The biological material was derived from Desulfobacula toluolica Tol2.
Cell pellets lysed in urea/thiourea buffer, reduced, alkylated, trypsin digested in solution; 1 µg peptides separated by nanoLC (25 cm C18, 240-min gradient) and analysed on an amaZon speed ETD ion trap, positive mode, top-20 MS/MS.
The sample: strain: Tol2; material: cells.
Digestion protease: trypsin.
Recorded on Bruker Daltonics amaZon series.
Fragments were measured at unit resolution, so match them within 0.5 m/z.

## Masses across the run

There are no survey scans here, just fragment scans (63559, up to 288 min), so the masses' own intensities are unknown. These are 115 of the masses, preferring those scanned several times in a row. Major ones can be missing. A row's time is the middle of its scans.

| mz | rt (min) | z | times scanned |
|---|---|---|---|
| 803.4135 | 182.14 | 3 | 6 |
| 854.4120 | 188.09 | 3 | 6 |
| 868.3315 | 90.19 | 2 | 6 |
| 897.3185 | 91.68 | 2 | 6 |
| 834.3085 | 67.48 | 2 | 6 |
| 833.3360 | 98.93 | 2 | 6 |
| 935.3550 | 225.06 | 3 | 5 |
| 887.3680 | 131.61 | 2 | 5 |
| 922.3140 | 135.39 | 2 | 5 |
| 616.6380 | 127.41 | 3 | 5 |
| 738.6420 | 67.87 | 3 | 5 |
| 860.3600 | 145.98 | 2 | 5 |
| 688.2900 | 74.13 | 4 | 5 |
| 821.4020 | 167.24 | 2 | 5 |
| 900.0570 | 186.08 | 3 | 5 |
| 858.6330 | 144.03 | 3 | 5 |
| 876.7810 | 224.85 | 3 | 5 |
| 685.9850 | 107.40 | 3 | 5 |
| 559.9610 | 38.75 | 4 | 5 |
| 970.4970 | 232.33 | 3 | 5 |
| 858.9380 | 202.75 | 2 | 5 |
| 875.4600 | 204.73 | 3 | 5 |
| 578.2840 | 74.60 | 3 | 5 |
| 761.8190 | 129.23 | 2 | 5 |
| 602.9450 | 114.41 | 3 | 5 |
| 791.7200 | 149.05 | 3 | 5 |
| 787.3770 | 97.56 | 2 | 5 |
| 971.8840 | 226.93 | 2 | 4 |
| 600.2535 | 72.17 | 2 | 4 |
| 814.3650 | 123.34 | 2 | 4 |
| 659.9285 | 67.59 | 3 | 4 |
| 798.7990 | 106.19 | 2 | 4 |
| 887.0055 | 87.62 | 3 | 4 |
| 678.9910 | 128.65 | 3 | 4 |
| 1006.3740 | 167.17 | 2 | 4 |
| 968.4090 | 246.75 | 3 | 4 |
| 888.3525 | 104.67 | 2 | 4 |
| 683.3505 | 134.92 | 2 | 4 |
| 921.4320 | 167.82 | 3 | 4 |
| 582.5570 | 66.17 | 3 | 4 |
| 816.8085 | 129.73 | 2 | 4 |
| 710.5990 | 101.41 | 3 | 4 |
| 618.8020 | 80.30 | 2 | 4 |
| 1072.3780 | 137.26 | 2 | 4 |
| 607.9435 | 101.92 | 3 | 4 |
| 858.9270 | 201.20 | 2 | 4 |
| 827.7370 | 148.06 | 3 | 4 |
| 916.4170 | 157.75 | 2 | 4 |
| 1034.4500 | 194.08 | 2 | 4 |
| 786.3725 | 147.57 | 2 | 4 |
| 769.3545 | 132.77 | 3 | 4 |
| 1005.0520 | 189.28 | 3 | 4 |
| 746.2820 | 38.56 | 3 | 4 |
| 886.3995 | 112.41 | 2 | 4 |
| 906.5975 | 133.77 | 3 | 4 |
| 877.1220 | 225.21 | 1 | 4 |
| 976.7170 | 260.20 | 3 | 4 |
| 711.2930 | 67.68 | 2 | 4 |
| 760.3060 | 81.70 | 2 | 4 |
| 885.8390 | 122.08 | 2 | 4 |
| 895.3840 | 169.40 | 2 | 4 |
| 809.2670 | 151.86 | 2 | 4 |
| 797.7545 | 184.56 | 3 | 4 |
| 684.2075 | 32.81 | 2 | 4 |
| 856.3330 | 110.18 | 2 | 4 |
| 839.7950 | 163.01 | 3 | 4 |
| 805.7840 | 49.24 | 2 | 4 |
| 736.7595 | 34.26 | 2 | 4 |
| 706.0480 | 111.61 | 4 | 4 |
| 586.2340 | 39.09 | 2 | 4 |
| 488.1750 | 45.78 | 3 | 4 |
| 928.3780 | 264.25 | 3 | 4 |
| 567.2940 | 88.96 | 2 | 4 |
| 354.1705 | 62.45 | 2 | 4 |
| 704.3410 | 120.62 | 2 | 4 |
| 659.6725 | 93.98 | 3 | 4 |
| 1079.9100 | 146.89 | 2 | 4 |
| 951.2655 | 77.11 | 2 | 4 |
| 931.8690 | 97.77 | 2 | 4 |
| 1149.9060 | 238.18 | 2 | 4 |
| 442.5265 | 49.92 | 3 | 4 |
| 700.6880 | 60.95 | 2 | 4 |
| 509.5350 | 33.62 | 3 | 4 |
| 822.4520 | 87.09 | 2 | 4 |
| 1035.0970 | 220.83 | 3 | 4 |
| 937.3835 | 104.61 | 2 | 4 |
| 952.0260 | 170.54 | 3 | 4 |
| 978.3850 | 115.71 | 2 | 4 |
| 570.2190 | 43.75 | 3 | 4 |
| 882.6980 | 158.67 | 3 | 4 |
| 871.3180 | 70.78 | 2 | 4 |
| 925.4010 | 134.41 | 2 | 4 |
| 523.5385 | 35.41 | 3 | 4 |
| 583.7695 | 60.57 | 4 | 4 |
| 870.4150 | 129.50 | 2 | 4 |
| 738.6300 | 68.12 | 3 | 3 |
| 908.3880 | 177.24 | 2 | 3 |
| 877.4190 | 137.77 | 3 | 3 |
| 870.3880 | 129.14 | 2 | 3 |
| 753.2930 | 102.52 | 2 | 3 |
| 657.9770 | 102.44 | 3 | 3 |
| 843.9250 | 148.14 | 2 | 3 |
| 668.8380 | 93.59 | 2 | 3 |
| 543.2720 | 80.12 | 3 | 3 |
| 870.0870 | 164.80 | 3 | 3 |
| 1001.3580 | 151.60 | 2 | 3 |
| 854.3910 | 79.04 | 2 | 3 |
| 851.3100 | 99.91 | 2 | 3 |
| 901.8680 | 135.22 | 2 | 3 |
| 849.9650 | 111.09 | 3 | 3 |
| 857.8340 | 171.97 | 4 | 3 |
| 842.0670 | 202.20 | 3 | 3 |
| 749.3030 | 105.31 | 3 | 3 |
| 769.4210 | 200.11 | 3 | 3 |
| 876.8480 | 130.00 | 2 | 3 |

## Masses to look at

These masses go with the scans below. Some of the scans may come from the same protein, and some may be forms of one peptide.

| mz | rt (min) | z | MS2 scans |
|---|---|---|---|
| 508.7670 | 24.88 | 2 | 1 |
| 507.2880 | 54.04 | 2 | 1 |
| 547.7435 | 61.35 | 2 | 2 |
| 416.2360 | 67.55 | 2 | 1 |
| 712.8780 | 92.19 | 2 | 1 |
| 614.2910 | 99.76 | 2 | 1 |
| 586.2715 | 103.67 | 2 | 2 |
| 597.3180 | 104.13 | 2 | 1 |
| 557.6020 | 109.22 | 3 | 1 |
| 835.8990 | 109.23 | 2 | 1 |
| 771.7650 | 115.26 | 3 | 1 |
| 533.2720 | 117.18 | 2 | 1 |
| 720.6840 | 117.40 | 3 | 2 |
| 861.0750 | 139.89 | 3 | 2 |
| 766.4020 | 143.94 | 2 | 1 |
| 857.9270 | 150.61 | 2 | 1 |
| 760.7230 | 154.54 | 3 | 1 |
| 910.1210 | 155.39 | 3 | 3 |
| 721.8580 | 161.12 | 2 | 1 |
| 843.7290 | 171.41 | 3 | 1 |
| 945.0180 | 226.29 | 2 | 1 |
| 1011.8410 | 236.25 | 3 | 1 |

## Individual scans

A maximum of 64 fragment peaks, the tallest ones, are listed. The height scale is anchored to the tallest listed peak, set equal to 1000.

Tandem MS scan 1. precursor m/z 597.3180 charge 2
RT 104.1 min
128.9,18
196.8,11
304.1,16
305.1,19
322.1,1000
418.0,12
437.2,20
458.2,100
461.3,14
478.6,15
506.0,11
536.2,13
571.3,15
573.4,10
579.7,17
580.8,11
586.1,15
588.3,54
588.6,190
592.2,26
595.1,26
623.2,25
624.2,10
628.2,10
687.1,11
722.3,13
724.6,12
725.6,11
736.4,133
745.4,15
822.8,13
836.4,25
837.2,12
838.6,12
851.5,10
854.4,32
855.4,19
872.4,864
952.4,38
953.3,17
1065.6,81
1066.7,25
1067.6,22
Best hit: KLTDLWDFR - confident, 99%
Peak annotations:
322.1	y2
437.2	y3
458.2	b4
571.3	b5
588.6	prec-H2O²⁺
623.2	y4
624.2	y4 isotope
736.4	y5
854.4	b7-H2O
872.4	b7
952.4	y7
953.3	y7 isotope
1065.6	y8
1066.7	y8 isotope

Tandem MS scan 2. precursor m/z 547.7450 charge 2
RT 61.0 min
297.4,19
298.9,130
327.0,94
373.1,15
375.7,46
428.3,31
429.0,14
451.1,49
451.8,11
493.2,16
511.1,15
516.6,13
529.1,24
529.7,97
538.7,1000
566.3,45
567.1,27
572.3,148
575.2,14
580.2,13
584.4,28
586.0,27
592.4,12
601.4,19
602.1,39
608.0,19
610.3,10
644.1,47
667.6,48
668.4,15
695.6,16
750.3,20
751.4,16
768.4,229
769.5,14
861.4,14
Best hit: YYTTDYLR - fairly confident, 95%
Peak annotations:
298.9	a2
327.0	b2
428.3	b3
451.1	y3
529.1	b4
538.7	prec-H2O²⁺
566.3	y4
644.1	b5
667.6	y5
668.4	y5 isotope
768.4	y6
769.5	y6 isotope

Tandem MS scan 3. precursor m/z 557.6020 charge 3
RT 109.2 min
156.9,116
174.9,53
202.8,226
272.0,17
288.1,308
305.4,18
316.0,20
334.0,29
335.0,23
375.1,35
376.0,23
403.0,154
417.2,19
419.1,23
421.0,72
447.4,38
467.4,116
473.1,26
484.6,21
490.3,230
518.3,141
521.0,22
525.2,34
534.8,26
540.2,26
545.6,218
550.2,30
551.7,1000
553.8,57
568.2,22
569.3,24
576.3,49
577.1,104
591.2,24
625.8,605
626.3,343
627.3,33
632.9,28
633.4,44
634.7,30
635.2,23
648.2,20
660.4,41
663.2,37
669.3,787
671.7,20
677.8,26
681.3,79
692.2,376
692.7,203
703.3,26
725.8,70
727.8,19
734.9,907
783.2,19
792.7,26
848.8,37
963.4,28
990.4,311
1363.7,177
Best hit: SDMSFIGTWKDDIR - confident, 99%
Peak annotations:
156.9	y1-H2O
202.8	b2
288.1	y2
334.0	b3
403.0	y3 or b4-H2O
421.0	b4
467.4	y7²⁺
490.3	y12³⁺
518.3	y4
550.2	b5-H2O
551.7	prec-H2O³⁺
568.2	b5
577.1	b10²⁺
625.8	y10²⁺
634.7	b11²⁺
660.4	y11-H2O²⁺
663.2	b6-H2O
669.3	y11²⁺
681.3	b6
692.2	b12²⁺
725.8	y12-H2O²⁺
734.9	y12²⁺
990.4	y8

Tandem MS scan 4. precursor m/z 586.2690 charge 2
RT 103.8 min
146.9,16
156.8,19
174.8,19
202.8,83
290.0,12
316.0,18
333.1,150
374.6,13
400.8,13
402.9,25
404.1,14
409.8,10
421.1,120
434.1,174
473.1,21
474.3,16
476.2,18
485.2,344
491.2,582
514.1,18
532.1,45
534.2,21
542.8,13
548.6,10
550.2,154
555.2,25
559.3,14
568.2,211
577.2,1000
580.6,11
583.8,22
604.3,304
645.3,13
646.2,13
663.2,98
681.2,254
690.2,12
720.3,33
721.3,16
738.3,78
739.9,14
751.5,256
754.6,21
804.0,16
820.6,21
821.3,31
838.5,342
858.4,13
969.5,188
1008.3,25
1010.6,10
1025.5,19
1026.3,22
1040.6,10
Compared with scan 3, this peptide measures about 499.26 Da lighter. The peaks in common include that scan's b4, b5 and b6. Shifted by that mass, divided by the ion's charge: scan 3's y8 to 491.2 (y4 here), y12²⁺ to 485.2 (y8²⁺ here).
Best hit: SDMSFIGTWK - confident, 99%
Peak annotations:
333.1	y2
421.1	b4
434.1	y3
473.1	y4-H2O
485.2	y8²⁺
491.2	y4
550.2	b5-H2O
568.2	b5
577.2	prec-H2O²⁺
604.3	y5
663.2	b6-H2O
681.2	b6
720.3	b7-H2O
721.3	b7-H2O isotope
738.3	b7
751.5	y6
838.5	y7
969.5	y8

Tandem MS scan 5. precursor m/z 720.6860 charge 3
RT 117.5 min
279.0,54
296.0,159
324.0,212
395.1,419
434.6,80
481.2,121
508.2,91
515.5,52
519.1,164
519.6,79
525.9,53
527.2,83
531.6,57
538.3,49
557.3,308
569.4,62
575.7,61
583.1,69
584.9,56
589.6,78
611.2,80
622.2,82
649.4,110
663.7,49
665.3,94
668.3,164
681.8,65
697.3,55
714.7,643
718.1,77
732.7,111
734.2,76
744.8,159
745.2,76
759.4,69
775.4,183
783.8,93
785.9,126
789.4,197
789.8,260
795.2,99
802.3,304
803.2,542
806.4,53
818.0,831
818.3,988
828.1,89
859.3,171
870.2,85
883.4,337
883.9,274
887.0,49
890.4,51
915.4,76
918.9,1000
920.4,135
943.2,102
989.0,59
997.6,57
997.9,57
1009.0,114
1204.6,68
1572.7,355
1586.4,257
Best hit: C(+57.02)YAMGIENAIHIDDPALEK - confident, 99%
Peak annotations:
296.0	a2
324.0	b2
395.1	b3
508.2	b4-H2O
519.1	y9²⁺
557.3	y5
575.7	y10²⁺
583.1	b5
589.6	y16³⁺
611.2	y11²⁺
622.2	b11-NH3²⁺ or b11-H2O²⁺
668.3	y12²⁺ or a6
714.7	prec-H2O³⁺
732.7	y13²⁺
744.8	b13²⁺
789.8	y14²⁺
802.3	b14²⁺
818.3	y15²⁺
883.4	y16²⁺
918.9	y17²⁺
943.2	b17²⁺
1204.6	y11-NH3

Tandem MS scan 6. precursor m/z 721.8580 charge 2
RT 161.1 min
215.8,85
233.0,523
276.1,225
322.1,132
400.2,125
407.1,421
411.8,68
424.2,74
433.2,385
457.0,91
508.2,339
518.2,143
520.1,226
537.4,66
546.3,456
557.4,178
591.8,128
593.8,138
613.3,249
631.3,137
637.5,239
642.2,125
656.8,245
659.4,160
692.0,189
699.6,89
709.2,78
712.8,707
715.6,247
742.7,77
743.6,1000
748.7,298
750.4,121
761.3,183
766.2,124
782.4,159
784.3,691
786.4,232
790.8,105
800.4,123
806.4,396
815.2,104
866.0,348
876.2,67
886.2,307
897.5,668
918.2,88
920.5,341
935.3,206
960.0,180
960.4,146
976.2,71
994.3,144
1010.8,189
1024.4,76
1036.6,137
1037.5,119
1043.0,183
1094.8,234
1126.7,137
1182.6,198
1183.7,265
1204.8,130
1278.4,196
Best hit: FLGDIIFETMEK - confident, 99%
Peak annotations:
233.0	a2
276.1	y2
407.1	y3
433.2	b4
508.2	y4
518.2	a5
546.3	b5
591.8	y10²⁺
631.3	a6
659.4	b6
712.8	prec-H2O²⁺
784.3	y6
806.4	b7
897.5	y7
1036.6	b9
1182.6	y10

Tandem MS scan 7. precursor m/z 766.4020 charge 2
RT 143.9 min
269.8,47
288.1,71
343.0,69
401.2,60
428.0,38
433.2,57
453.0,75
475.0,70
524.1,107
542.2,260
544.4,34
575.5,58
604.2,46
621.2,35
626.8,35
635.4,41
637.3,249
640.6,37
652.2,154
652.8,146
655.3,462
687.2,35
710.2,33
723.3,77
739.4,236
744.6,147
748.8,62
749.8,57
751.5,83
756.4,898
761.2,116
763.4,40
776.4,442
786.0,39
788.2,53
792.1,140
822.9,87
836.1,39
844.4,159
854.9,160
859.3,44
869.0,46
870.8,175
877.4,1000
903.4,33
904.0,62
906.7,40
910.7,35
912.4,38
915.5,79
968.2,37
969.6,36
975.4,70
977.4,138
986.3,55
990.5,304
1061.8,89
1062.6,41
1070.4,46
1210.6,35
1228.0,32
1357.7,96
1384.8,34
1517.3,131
Best hit: DLNQALTPYDILR - confident, 99%
Peak annotations:
288.1	y2
343.0	b3
401.2	y3
524.1	b5-H2O
542.2	b5
637.3	b6-H2O
652.2	y11²⁺
655.3	b6
739.4	b7-NH3
756.4	b7
776.4	y6
877.4	y7
990.5	y8
1357.7	b12

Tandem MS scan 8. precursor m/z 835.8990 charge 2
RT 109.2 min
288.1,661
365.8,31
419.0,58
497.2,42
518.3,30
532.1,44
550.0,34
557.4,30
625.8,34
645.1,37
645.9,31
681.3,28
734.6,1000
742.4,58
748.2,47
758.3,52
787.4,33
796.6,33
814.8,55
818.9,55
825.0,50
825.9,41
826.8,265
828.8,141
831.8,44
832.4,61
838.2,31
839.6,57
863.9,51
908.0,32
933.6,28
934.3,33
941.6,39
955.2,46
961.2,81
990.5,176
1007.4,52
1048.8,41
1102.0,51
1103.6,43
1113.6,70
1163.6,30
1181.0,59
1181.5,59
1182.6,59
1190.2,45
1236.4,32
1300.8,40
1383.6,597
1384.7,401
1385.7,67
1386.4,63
Same neutral mass as scan 3, in a different charge state and at about the same time. The peaks in common include scan 3's b6, y2, y4, y8 and y12²⁺.
Best hit: SDMSFIGTWKDDIR - confident, 99%
Peak annotations:
288.1	y2
518.3	y4
681.3	b6
734.6	y12²⁺
826.8	prec-H2O²⁺
832.4	y6
933.6	y7
990.5	y8
1007.4	b9-H2O
1103.6	y9
1383.6	b12
1384.7	b12 isotope

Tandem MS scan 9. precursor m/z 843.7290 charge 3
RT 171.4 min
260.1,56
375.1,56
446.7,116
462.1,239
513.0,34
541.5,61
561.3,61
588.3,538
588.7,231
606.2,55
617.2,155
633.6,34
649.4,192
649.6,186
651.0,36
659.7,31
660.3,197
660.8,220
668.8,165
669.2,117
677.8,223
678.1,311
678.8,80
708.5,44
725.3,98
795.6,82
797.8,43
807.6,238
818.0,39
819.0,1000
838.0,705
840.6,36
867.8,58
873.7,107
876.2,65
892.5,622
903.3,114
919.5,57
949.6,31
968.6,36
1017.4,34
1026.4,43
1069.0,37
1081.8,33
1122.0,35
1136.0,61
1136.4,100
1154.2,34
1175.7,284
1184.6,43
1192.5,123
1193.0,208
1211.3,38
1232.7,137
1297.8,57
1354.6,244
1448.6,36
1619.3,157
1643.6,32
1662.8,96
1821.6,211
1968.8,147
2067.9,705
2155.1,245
Best hit: HETPFLDQLESGPWPSFVSDLK - confident, 99%
Peak annotations:
260.1	y2
375.1	y3
446.7	y8²⁺
462.1	y4
541.5	b9²⁺
561.3	y5
588.3	y10²⁺
617.2	y11²⁺
649.4	b11²⁺
660.8	y12²⁺
668.8	b12-H2O²⁺
678.1	b12²⁺
708.5	y6
725.3	b6
795.6	y7
819.0	b14²⁺
838.0	prec-H2O³⁺
840.6	b7
867.8	b15²⁺
892.5	y8
903.3	y16²⁺
968.6	b8
1069.0	b19-H2O²⁺
1136.0	b20²⁺
1175.7	y10
1192.5	b10-H2O or b21²⁺
1232.7	y11
1297.8	b11
1354.6	b12
1448.6	y13
1821.6	b16
1968.8	b17
2067.9	b18
2155.1	b19

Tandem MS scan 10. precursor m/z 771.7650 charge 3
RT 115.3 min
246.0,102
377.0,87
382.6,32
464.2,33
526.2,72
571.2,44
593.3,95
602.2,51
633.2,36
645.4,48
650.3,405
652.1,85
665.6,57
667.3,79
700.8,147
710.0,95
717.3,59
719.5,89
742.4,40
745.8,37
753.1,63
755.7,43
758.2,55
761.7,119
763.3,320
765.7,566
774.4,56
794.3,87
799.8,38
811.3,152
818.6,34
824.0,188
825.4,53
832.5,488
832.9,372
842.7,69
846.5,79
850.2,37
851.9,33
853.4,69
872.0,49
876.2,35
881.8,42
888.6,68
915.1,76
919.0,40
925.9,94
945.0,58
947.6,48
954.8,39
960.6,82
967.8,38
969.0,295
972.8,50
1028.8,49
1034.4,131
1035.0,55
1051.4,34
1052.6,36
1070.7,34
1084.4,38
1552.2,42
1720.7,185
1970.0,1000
Best hit: LTEPLIVRPTSETIIGESMAR - confident, 99%
Peak annotations:
246.0	y2
377.0	y3
464.2	y4
526.2	a5
593.3	y5
633.2	y6-NH3
650.3	y6
667.3	b6
700.8	y19³⁺
719.5	b13²⁺
763.3	y7
765.7	prec-H2O³⁺
774.4	y14²⁺
832.5	b15²⁺
851.9	b16-H2O²⁺
876.2	y8
925.9	b17²⁺
969.0	b18²⁺
1034.4	b19²⁺
1720.7	b16
1970.0	y18

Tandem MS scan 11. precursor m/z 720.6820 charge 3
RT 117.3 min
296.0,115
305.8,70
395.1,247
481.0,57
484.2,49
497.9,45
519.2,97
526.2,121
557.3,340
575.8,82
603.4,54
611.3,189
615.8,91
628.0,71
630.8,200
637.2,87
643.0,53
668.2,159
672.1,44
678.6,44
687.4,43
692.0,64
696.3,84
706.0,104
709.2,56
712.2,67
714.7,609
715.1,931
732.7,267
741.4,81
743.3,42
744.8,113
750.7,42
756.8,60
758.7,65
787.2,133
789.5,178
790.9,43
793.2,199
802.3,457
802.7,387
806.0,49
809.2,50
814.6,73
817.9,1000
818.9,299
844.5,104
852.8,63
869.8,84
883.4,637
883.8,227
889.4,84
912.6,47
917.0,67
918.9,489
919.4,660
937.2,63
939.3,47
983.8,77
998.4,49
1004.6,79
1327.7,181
The same precursor as scan 5 and at about the same time. Shared peaks include that scan's y9²⁺, y10²⁺, y11²⁺, y13²⁺, y14²⁺, y15²⁺, y16²⁺ and y17²⁺.
Best hit: C(+57.02)YAMGIENAIHIDDPALEK - confident, 99%
Peak annotations:
296.0	a2
395.1	b3
519.2	y9²⁺
526.2	b4
557.3	y5
575.8	y10²⁺
611.3	y11²⁺
630.8	b11²⁺
668.2	y12²⁺ or a6
672.1	y6
687.4	b12²⁺
696.3	b6
715.1	prec-H2O³⁺
732.7	y13²⁺
744.8	b13²⁺
787.2	y7
789.5	y14²⁺
802.3	b14²⁺
817.9	y15²⁺
883.4	y16²⁺
919.4	y17²⁺
939.3	b8
998.4	b18-H2O²⁺

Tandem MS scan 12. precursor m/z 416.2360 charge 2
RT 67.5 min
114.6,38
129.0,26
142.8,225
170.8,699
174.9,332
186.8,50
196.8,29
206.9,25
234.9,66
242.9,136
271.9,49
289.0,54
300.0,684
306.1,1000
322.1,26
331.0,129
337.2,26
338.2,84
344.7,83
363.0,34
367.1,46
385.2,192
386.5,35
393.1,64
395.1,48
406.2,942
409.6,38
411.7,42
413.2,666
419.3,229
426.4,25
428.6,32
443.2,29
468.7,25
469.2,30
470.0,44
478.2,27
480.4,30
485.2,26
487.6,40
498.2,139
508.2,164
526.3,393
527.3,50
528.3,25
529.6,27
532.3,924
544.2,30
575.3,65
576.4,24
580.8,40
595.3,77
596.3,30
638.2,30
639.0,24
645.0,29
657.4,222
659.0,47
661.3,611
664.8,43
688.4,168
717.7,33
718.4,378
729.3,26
Best hit: LGELIMR - confident, 99%
Peak annotations:
174.9	y1
300.0	b3
306.1	y2
331.0	y5²⁺
385.2	a4
395.1	b4-H2O
413.2	b4
419.3	y3
508.2	b5-H2O
526.3	b5
527.3	b5 isotope
532.3	y4
657.4	b6
661.3	y5
718.4	y6

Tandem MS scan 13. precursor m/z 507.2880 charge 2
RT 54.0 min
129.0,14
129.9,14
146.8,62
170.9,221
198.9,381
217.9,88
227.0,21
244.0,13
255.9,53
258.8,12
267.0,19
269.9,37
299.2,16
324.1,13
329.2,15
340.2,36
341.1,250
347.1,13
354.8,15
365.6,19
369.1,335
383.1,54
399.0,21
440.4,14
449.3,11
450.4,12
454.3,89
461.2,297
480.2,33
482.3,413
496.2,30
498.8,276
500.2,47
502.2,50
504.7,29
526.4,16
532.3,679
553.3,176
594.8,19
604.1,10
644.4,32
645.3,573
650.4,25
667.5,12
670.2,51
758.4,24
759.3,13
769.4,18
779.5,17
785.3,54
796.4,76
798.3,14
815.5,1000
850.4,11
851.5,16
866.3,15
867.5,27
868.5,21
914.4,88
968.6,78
Best hit: VVGLLANEAK - confident, 99%
Peak annotations:
217.9	y2
341.1	a4
369.1	b4
454.3	a5
461.2	y4
482.3	b5
532.3	y5
553.3	b6
645.3	y6
650.4	b7-NH3
758.4	y7
759.3	y7 isotope
796.4	b8
815.5	y8
867.5	b9
914.4	y9

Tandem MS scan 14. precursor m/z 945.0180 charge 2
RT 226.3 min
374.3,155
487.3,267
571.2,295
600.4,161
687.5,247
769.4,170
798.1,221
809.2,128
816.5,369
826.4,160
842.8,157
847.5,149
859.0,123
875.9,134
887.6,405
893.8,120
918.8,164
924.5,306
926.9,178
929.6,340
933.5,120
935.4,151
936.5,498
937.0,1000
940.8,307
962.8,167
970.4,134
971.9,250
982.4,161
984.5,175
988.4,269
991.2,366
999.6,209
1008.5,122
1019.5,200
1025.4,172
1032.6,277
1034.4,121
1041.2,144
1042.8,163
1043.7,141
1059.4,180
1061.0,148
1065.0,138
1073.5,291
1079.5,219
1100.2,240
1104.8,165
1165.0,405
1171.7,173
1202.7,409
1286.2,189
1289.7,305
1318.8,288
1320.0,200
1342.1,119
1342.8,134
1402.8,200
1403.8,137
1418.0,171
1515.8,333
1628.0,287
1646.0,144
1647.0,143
Best hit: DKDLVFELLESLLLNK - confident, 99%
Peak annotations:
374.3	y3
487.3	y4
571.2	b5
600.4	y5
687.5	y6
816.5	y7
847.5	b7
887.6	y15²⁺
929.6	y8
936.5	prec-H2O²⁺
937.0	prec-NH3²⁺
1042.8	y9
1073.5	b9
1171.7	y10
1202.7	b10
1289.7	b11
1318.8	y11
1320.0	y11 isotope
1402.8	b12
1403.8	b12 isotope
1418.0	y12
1515.8	b13
1628.0	y14-H2O
1646.0	y14
1647.0	y14 isotope

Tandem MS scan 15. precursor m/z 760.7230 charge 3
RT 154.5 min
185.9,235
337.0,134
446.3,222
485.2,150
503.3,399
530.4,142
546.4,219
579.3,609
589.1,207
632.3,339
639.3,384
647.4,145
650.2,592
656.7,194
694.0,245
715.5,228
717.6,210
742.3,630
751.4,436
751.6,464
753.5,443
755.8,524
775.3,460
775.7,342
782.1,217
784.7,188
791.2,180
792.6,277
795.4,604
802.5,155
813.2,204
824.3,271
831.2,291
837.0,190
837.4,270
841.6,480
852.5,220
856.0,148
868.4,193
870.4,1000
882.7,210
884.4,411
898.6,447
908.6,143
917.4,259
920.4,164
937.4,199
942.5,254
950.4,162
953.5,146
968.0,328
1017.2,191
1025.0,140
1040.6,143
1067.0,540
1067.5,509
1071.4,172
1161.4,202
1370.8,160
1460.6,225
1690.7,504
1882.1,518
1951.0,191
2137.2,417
Best hit: MVSDIALDPEIGEIYEGTVVK with an M+2 precursor - fairly confident, 90%
Peak annotations:
446.3	y4
485.2	y5-H2O
503.3	y5
546.4	b5
632.3	y6
717.6	y13²⁺
742.3	b14²⁺
775.3	y14²⁺
795.4	y7
824.3	b15²⁺
831.2	y15²⁺
908.6	y8
917.4	b17²⁺
942.5	b9
1017.2	b19²⁺
1025.0	y19²⁺
1067.0	b20²⁺
1071.4	b10
1370.8	b13

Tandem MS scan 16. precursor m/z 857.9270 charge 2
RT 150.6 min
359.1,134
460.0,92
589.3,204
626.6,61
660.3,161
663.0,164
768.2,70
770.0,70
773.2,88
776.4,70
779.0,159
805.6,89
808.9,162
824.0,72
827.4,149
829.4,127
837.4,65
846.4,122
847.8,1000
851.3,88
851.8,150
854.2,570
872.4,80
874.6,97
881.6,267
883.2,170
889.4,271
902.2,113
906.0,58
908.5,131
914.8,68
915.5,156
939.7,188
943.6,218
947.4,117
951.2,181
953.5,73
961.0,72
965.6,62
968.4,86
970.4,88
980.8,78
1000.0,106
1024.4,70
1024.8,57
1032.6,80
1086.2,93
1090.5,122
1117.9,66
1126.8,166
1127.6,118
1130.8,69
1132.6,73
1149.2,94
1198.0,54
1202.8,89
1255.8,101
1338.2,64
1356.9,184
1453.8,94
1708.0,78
Best hit: LGAMVIVEELAETDPK - leaning, 75%
Peak annotations:
359.1	y3
460.0	y4
589.3	y5
660.3	y6
663.0	y12-H2O²⁺
773.2	y7 or y14²⁺
1126.8	b11
1127.6	b11 isotope
1130.8	y10
1255.8	b12
1356.9	b13
1453.8	b14-H2O

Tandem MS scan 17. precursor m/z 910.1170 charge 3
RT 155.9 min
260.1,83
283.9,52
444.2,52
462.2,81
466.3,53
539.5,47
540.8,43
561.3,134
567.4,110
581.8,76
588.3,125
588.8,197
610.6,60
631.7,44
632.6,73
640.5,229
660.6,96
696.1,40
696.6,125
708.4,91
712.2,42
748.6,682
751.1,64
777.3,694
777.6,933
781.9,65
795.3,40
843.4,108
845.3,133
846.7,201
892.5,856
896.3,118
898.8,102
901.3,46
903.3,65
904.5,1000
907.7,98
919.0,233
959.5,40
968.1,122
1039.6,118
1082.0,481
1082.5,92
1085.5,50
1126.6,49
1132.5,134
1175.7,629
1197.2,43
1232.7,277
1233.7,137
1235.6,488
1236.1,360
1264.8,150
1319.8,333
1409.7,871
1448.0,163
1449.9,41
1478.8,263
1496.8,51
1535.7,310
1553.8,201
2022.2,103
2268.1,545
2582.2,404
Compared with scan 9, the neutral mass is about 199.16 Da heavier. The peaks in common include scan 9's y5, y6, y8, y10, y10²⁺, y11, y12²⁺ and y16²⁺. Shifted by that mass, divided by the ion's charge: that scan's b7 to 1039.6 (b9 here), b11 to 1496.8 (b13 here), b11²⁺ to 748.6 (b13²⁺ here), b12 to 1553.8 (b14 here), b12²⁺ to 777.6 (b14²⁺ here).
Best hit: AKHETPFLDQLESGPWPSFVSDLK - confident, 99%
Peak annotations:
260.1	y2
444.2	y4-H2O
462.2	y4
466.3	b4
561.3	y5
567.4	b5
588.8	y10²⁺
660.6	y12²⁺
696.6	b12-H2O²⁺
708.4	y6
748.6	b13²⁺
777.6	b14²⁺
781.9	y14²⁺
845.3	y15²⁺
892.5	y8
903.3	y16²⁺
904.5	prec-H2O³⁺
919.0	b16²⁺
959.5	y17²⁺
1039.6	b9
1082.0	y19²⁺
1132.5	y20²⁺
1175.7	y10
1232.7	y11
1233.7	y11 isotope
1235.6	b22²⁺
1319.8	y12
1409.7	b12
1478.8	b13-H2O
1496.8	b13
1553.8	b14
2582.2	b23

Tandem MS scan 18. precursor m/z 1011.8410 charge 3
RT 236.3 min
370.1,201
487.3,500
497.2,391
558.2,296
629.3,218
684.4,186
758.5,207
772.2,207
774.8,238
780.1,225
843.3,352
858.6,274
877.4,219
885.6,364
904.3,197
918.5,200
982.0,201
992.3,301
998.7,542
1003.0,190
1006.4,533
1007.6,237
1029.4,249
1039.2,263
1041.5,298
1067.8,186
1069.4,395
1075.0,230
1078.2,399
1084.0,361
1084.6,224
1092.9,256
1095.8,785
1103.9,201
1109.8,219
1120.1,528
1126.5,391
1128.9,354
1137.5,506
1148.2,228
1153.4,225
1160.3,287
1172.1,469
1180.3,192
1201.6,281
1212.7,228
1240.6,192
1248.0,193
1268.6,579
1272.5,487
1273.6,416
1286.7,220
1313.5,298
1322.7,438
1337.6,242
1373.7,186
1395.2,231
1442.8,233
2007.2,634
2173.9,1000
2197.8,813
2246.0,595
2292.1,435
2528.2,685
Best hit: DGAIVEDGLQYVINAWDENAVEAAVQLK with an M+3 precursor - fairly confident, 90%
Peak annotations:
487.3	y4
558.2	y5
629.3	y6
758.5	y7
780.1	b15²⁺
877.4	y16-H2O²⁺ or y16-NH3²⁺
998.7	b10
1137.5	b21²⁺ or y20²⁺
1201.6	b22²⁺
1272.5	b24²⁺
1286.7	y12
1313.5	b25-H2O²⁺
1337.6	y24²⁺
1373.7	b13
1442.8	b27²⁺
2173.9	b20

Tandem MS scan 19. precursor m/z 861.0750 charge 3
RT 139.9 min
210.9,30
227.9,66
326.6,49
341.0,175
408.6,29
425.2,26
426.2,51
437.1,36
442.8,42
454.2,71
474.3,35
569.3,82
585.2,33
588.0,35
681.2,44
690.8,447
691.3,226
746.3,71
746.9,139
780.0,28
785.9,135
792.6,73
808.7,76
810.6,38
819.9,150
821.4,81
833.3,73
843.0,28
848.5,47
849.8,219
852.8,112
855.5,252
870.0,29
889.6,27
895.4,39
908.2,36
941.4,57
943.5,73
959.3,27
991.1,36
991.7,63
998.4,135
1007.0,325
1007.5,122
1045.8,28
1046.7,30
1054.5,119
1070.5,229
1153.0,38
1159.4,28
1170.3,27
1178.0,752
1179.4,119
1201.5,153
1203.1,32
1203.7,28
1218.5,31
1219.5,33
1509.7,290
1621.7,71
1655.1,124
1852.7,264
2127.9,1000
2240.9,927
Best hit: VQLLDC(+57.02)DVEEPNAHLFLNPVMK - confident, 99%
Peak annotations:
210.9	b2-NH3
227.9	b2
341.0	b3
426.2	a4
437.1	b4-NH3
454.2	b4
474.3	y4
569.3	b5
585.2	y10²⁺
588.0	y5
690.8	y12²⁺
746.3	y13-H2O²⁺
819.9	y14²⁺
848.5	y7
998.4	y17-NH3²⁺ or y17-H2O²⁺
1007.0	y17²⁺
1054.5	b18²⁺
1153.0	b20²⁺
1178.0	y20²⁺
1201.5	b10
1218.5	b21²⁺
1509.7	y13
1621.7	y14-NH3
1852.7	y16
2127.9	y18
2240.9	y19

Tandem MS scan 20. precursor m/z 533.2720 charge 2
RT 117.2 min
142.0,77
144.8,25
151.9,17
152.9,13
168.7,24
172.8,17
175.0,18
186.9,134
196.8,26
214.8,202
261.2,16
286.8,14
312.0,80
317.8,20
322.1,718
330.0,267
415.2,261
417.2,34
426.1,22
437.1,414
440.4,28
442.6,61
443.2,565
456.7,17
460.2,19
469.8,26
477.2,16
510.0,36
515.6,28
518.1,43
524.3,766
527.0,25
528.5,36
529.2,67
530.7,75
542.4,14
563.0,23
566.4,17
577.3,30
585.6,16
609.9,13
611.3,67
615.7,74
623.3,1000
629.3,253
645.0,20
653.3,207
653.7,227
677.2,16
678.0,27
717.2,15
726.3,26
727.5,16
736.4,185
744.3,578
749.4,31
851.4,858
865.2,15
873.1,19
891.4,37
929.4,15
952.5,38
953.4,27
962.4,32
Against scan 1, the neutral mass is about 128.09 Da lighter. Recurring here: that scan's y2, y3, y4, y5 and y7. Moved by the same mass: scan 1's b4 to 330.0 (b3 here), b5 to 443.2 (b4 here), b7 to 744.3 (b6 here).
Best hit: LTDLWDFR - confident, 99%
Peak annotations:
322.1	y2
330.0	b3
415.2	a4
437.1	y3
443.2	b4
524.3	prec-H2O²⁺
611.3	b5-H2O
623.3	y4
629.3	b5
726.3	b6-H2O
727.5	b6-H2O isotope
736.4	y5
744.3	b6
851.4	y6
891.4	b7
952.5	y7
953.4	y7 isotope

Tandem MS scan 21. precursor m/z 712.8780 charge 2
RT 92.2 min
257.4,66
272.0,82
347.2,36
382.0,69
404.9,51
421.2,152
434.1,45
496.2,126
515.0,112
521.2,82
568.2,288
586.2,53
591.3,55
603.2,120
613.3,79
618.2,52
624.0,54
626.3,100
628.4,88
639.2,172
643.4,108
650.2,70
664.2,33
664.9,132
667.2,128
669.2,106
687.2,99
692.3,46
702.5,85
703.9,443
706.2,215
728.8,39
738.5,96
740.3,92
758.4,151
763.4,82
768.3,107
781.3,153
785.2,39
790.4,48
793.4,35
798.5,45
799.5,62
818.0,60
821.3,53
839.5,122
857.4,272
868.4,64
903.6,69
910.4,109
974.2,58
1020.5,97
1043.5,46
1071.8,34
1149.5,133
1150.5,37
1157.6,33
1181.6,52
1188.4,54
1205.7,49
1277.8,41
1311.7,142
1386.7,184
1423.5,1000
Best hit: GGISSIATAVYEKE - confident, 99%
Peak annotations:
568.2	y4
586.2	b7
650.2	y5-NH3
667.2	y5
687.2	b8
703.9	prec-H2O²⁺
740.3	b9-H2O
758.4	b9
821.3	y7-H2O
839.5	y7 or b10-H2O
857.4	b10
910.4	y8
1020.5	b11
1149.5	b12
1150.5	b12 isotope

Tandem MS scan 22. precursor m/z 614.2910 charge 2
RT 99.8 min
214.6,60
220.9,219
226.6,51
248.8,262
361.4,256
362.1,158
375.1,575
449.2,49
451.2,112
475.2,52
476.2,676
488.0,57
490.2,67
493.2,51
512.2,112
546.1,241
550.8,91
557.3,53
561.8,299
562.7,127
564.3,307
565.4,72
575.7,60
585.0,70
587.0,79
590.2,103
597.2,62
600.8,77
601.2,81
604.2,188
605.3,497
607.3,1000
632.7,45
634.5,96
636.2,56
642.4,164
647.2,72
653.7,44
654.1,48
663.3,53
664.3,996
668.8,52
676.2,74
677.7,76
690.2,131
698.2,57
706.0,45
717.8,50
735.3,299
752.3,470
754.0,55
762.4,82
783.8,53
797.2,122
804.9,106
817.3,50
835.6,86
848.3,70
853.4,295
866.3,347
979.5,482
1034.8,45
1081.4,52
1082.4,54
Best hit: TFIMAGMTPMK - confident, 99%
Peak annotations:
362.1	b3
375.1	y3
475.2	b4-H2O
476.2	y4
490.2	y9²⁺
493.2	b4
564.3	b5
565.4	b5 isotope
590.2	y5-NH3
605.3	prec-H2O²⁺
607.3	y5
647.2	y6-NH3
664.3	y6
735.3	y7
752.3	b7
848.3	y8-H2O
853.4	b8
866.3	y8
979.5	y9
1081.4	b10

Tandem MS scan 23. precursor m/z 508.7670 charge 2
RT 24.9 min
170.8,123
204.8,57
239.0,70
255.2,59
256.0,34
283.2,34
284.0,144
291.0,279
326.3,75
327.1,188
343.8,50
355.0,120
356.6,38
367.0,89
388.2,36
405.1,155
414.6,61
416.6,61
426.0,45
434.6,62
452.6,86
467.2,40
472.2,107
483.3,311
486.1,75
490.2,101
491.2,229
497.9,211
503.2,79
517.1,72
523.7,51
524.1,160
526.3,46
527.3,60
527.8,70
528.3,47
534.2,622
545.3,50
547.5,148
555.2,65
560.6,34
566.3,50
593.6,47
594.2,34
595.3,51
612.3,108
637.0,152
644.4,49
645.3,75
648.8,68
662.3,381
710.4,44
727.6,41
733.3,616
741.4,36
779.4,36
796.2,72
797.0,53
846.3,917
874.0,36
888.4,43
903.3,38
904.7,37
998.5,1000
Best hit: LGIAQENSGK - confident, 99%
Peak annotations:
170.8	b2
284.0	b3
291.0	y3
327.1	a4
355.0	b4
367.0	y7²⁺
405.1	y4
452.6	y9²⁺
483.3	b5
517.1	y5-NH3
534.2	y5
594.2	b6-H2O
595.3	b6-NH3
612.3	b6
662.3	y6
733.3	y7
796.2	b8-NH3
846.3	y8
903.3	y9

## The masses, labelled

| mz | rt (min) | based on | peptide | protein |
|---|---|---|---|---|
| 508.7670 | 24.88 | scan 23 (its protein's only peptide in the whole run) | LGIAQENSGK | cbiA3 (rests on one peptide) |
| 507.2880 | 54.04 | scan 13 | VVGLLANEAK | bamO |
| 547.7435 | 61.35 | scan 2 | YYTTDYLR | dsrA |
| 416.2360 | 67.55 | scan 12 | LGELIMR | dsrA |
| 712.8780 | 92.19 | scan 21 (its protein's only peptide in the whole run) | GGISSIATAVYEKE | queF (rests on one peptide) |
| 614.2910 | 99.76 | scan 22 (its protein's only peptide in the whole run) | TFIMAGMTPMK | metF6 (rests on one peptide) |
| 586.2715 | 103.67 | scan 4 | SDMSFIGTWK | dsrA |
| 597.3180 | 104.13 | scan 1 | KLTDLWDFR | dsrA |
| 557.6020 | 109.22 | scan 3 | SDMSFIGTWKDDIR | dsrA |
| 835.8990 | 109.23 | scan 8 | SDMSFIGTWKDDIR | dsrA |
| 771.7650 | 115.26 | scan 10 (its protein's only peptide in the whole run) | LTEPLIVRPTSETIIGESMAR | proS (rests on one peptide) |
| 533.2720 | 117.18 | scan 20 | LTDLWDFR | dsrA |
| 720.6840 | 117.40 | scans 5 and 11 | C(+57.02)YAMGIENAIHIDDPALEK | bamO |
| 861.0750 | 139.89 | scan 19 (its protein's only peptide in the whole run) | VQLLDC(+57.02)DVEEPNAHLFLNPVMK | cbiA4 (rests on one peptide) |
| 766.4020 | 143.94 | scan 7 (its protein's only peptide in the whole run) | DLNQALTPYDILR | Conserved uncahracterized protein related to FeS-cluster proteins (K0NI16) (rests on one peptide) |
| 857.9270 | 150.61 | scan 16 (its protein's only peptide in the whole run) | LGAMVIVEELAETDPK (uncertain) | Putative electron carrier protein related to glutaredoxin (K0NCW0), if the peptide is right (rests on one peptide) |
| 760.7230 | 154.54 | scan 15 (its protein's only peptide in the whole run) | MVSDIALDPEIGEIYEGTVVK with an M+2 precursor | pnp (rests on one peptide) |
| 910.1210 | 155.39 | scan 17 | AKHETPFLDQLESGPWPSFVSDLK | dsrA |
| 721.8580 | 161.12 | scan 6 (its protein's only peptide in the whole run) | FLGDIIFETMEK | tmcB (rests on one peptide) |
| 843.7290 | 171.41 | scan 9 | HETPFLDQLESGPWPSFVSDLK | dsrA |
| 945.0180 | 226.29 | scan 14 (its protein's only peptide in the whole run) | DKDLVFELLESLLLNK | ferredoxin:thioredoxin reductase (K0NG31) (rests on one peptide) |
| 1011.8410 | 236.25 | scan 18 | DGAIVEDGLQYVINAWDENAVEAAVQLK with an M+3 precursor | bamO |

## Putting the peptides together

- Scans 1, 2, 3, 4, 8, 9, 12, 17 and 20: 8 peptides of DsrA: sulfite reductase, dissimilatory-type, subunit alpha (dsrA, K0ND70). These scans cover residues 2-25, 109-125, 232-245 and 383-389 of its 441 residues.
- Scans 5, 11, 13 and 18: 3 peptides of Electron transfer flavoprotein subunit beta (bamO, K0N366). These scans cover residues 21-48, 72-90 and 249-258 of its 260 residues.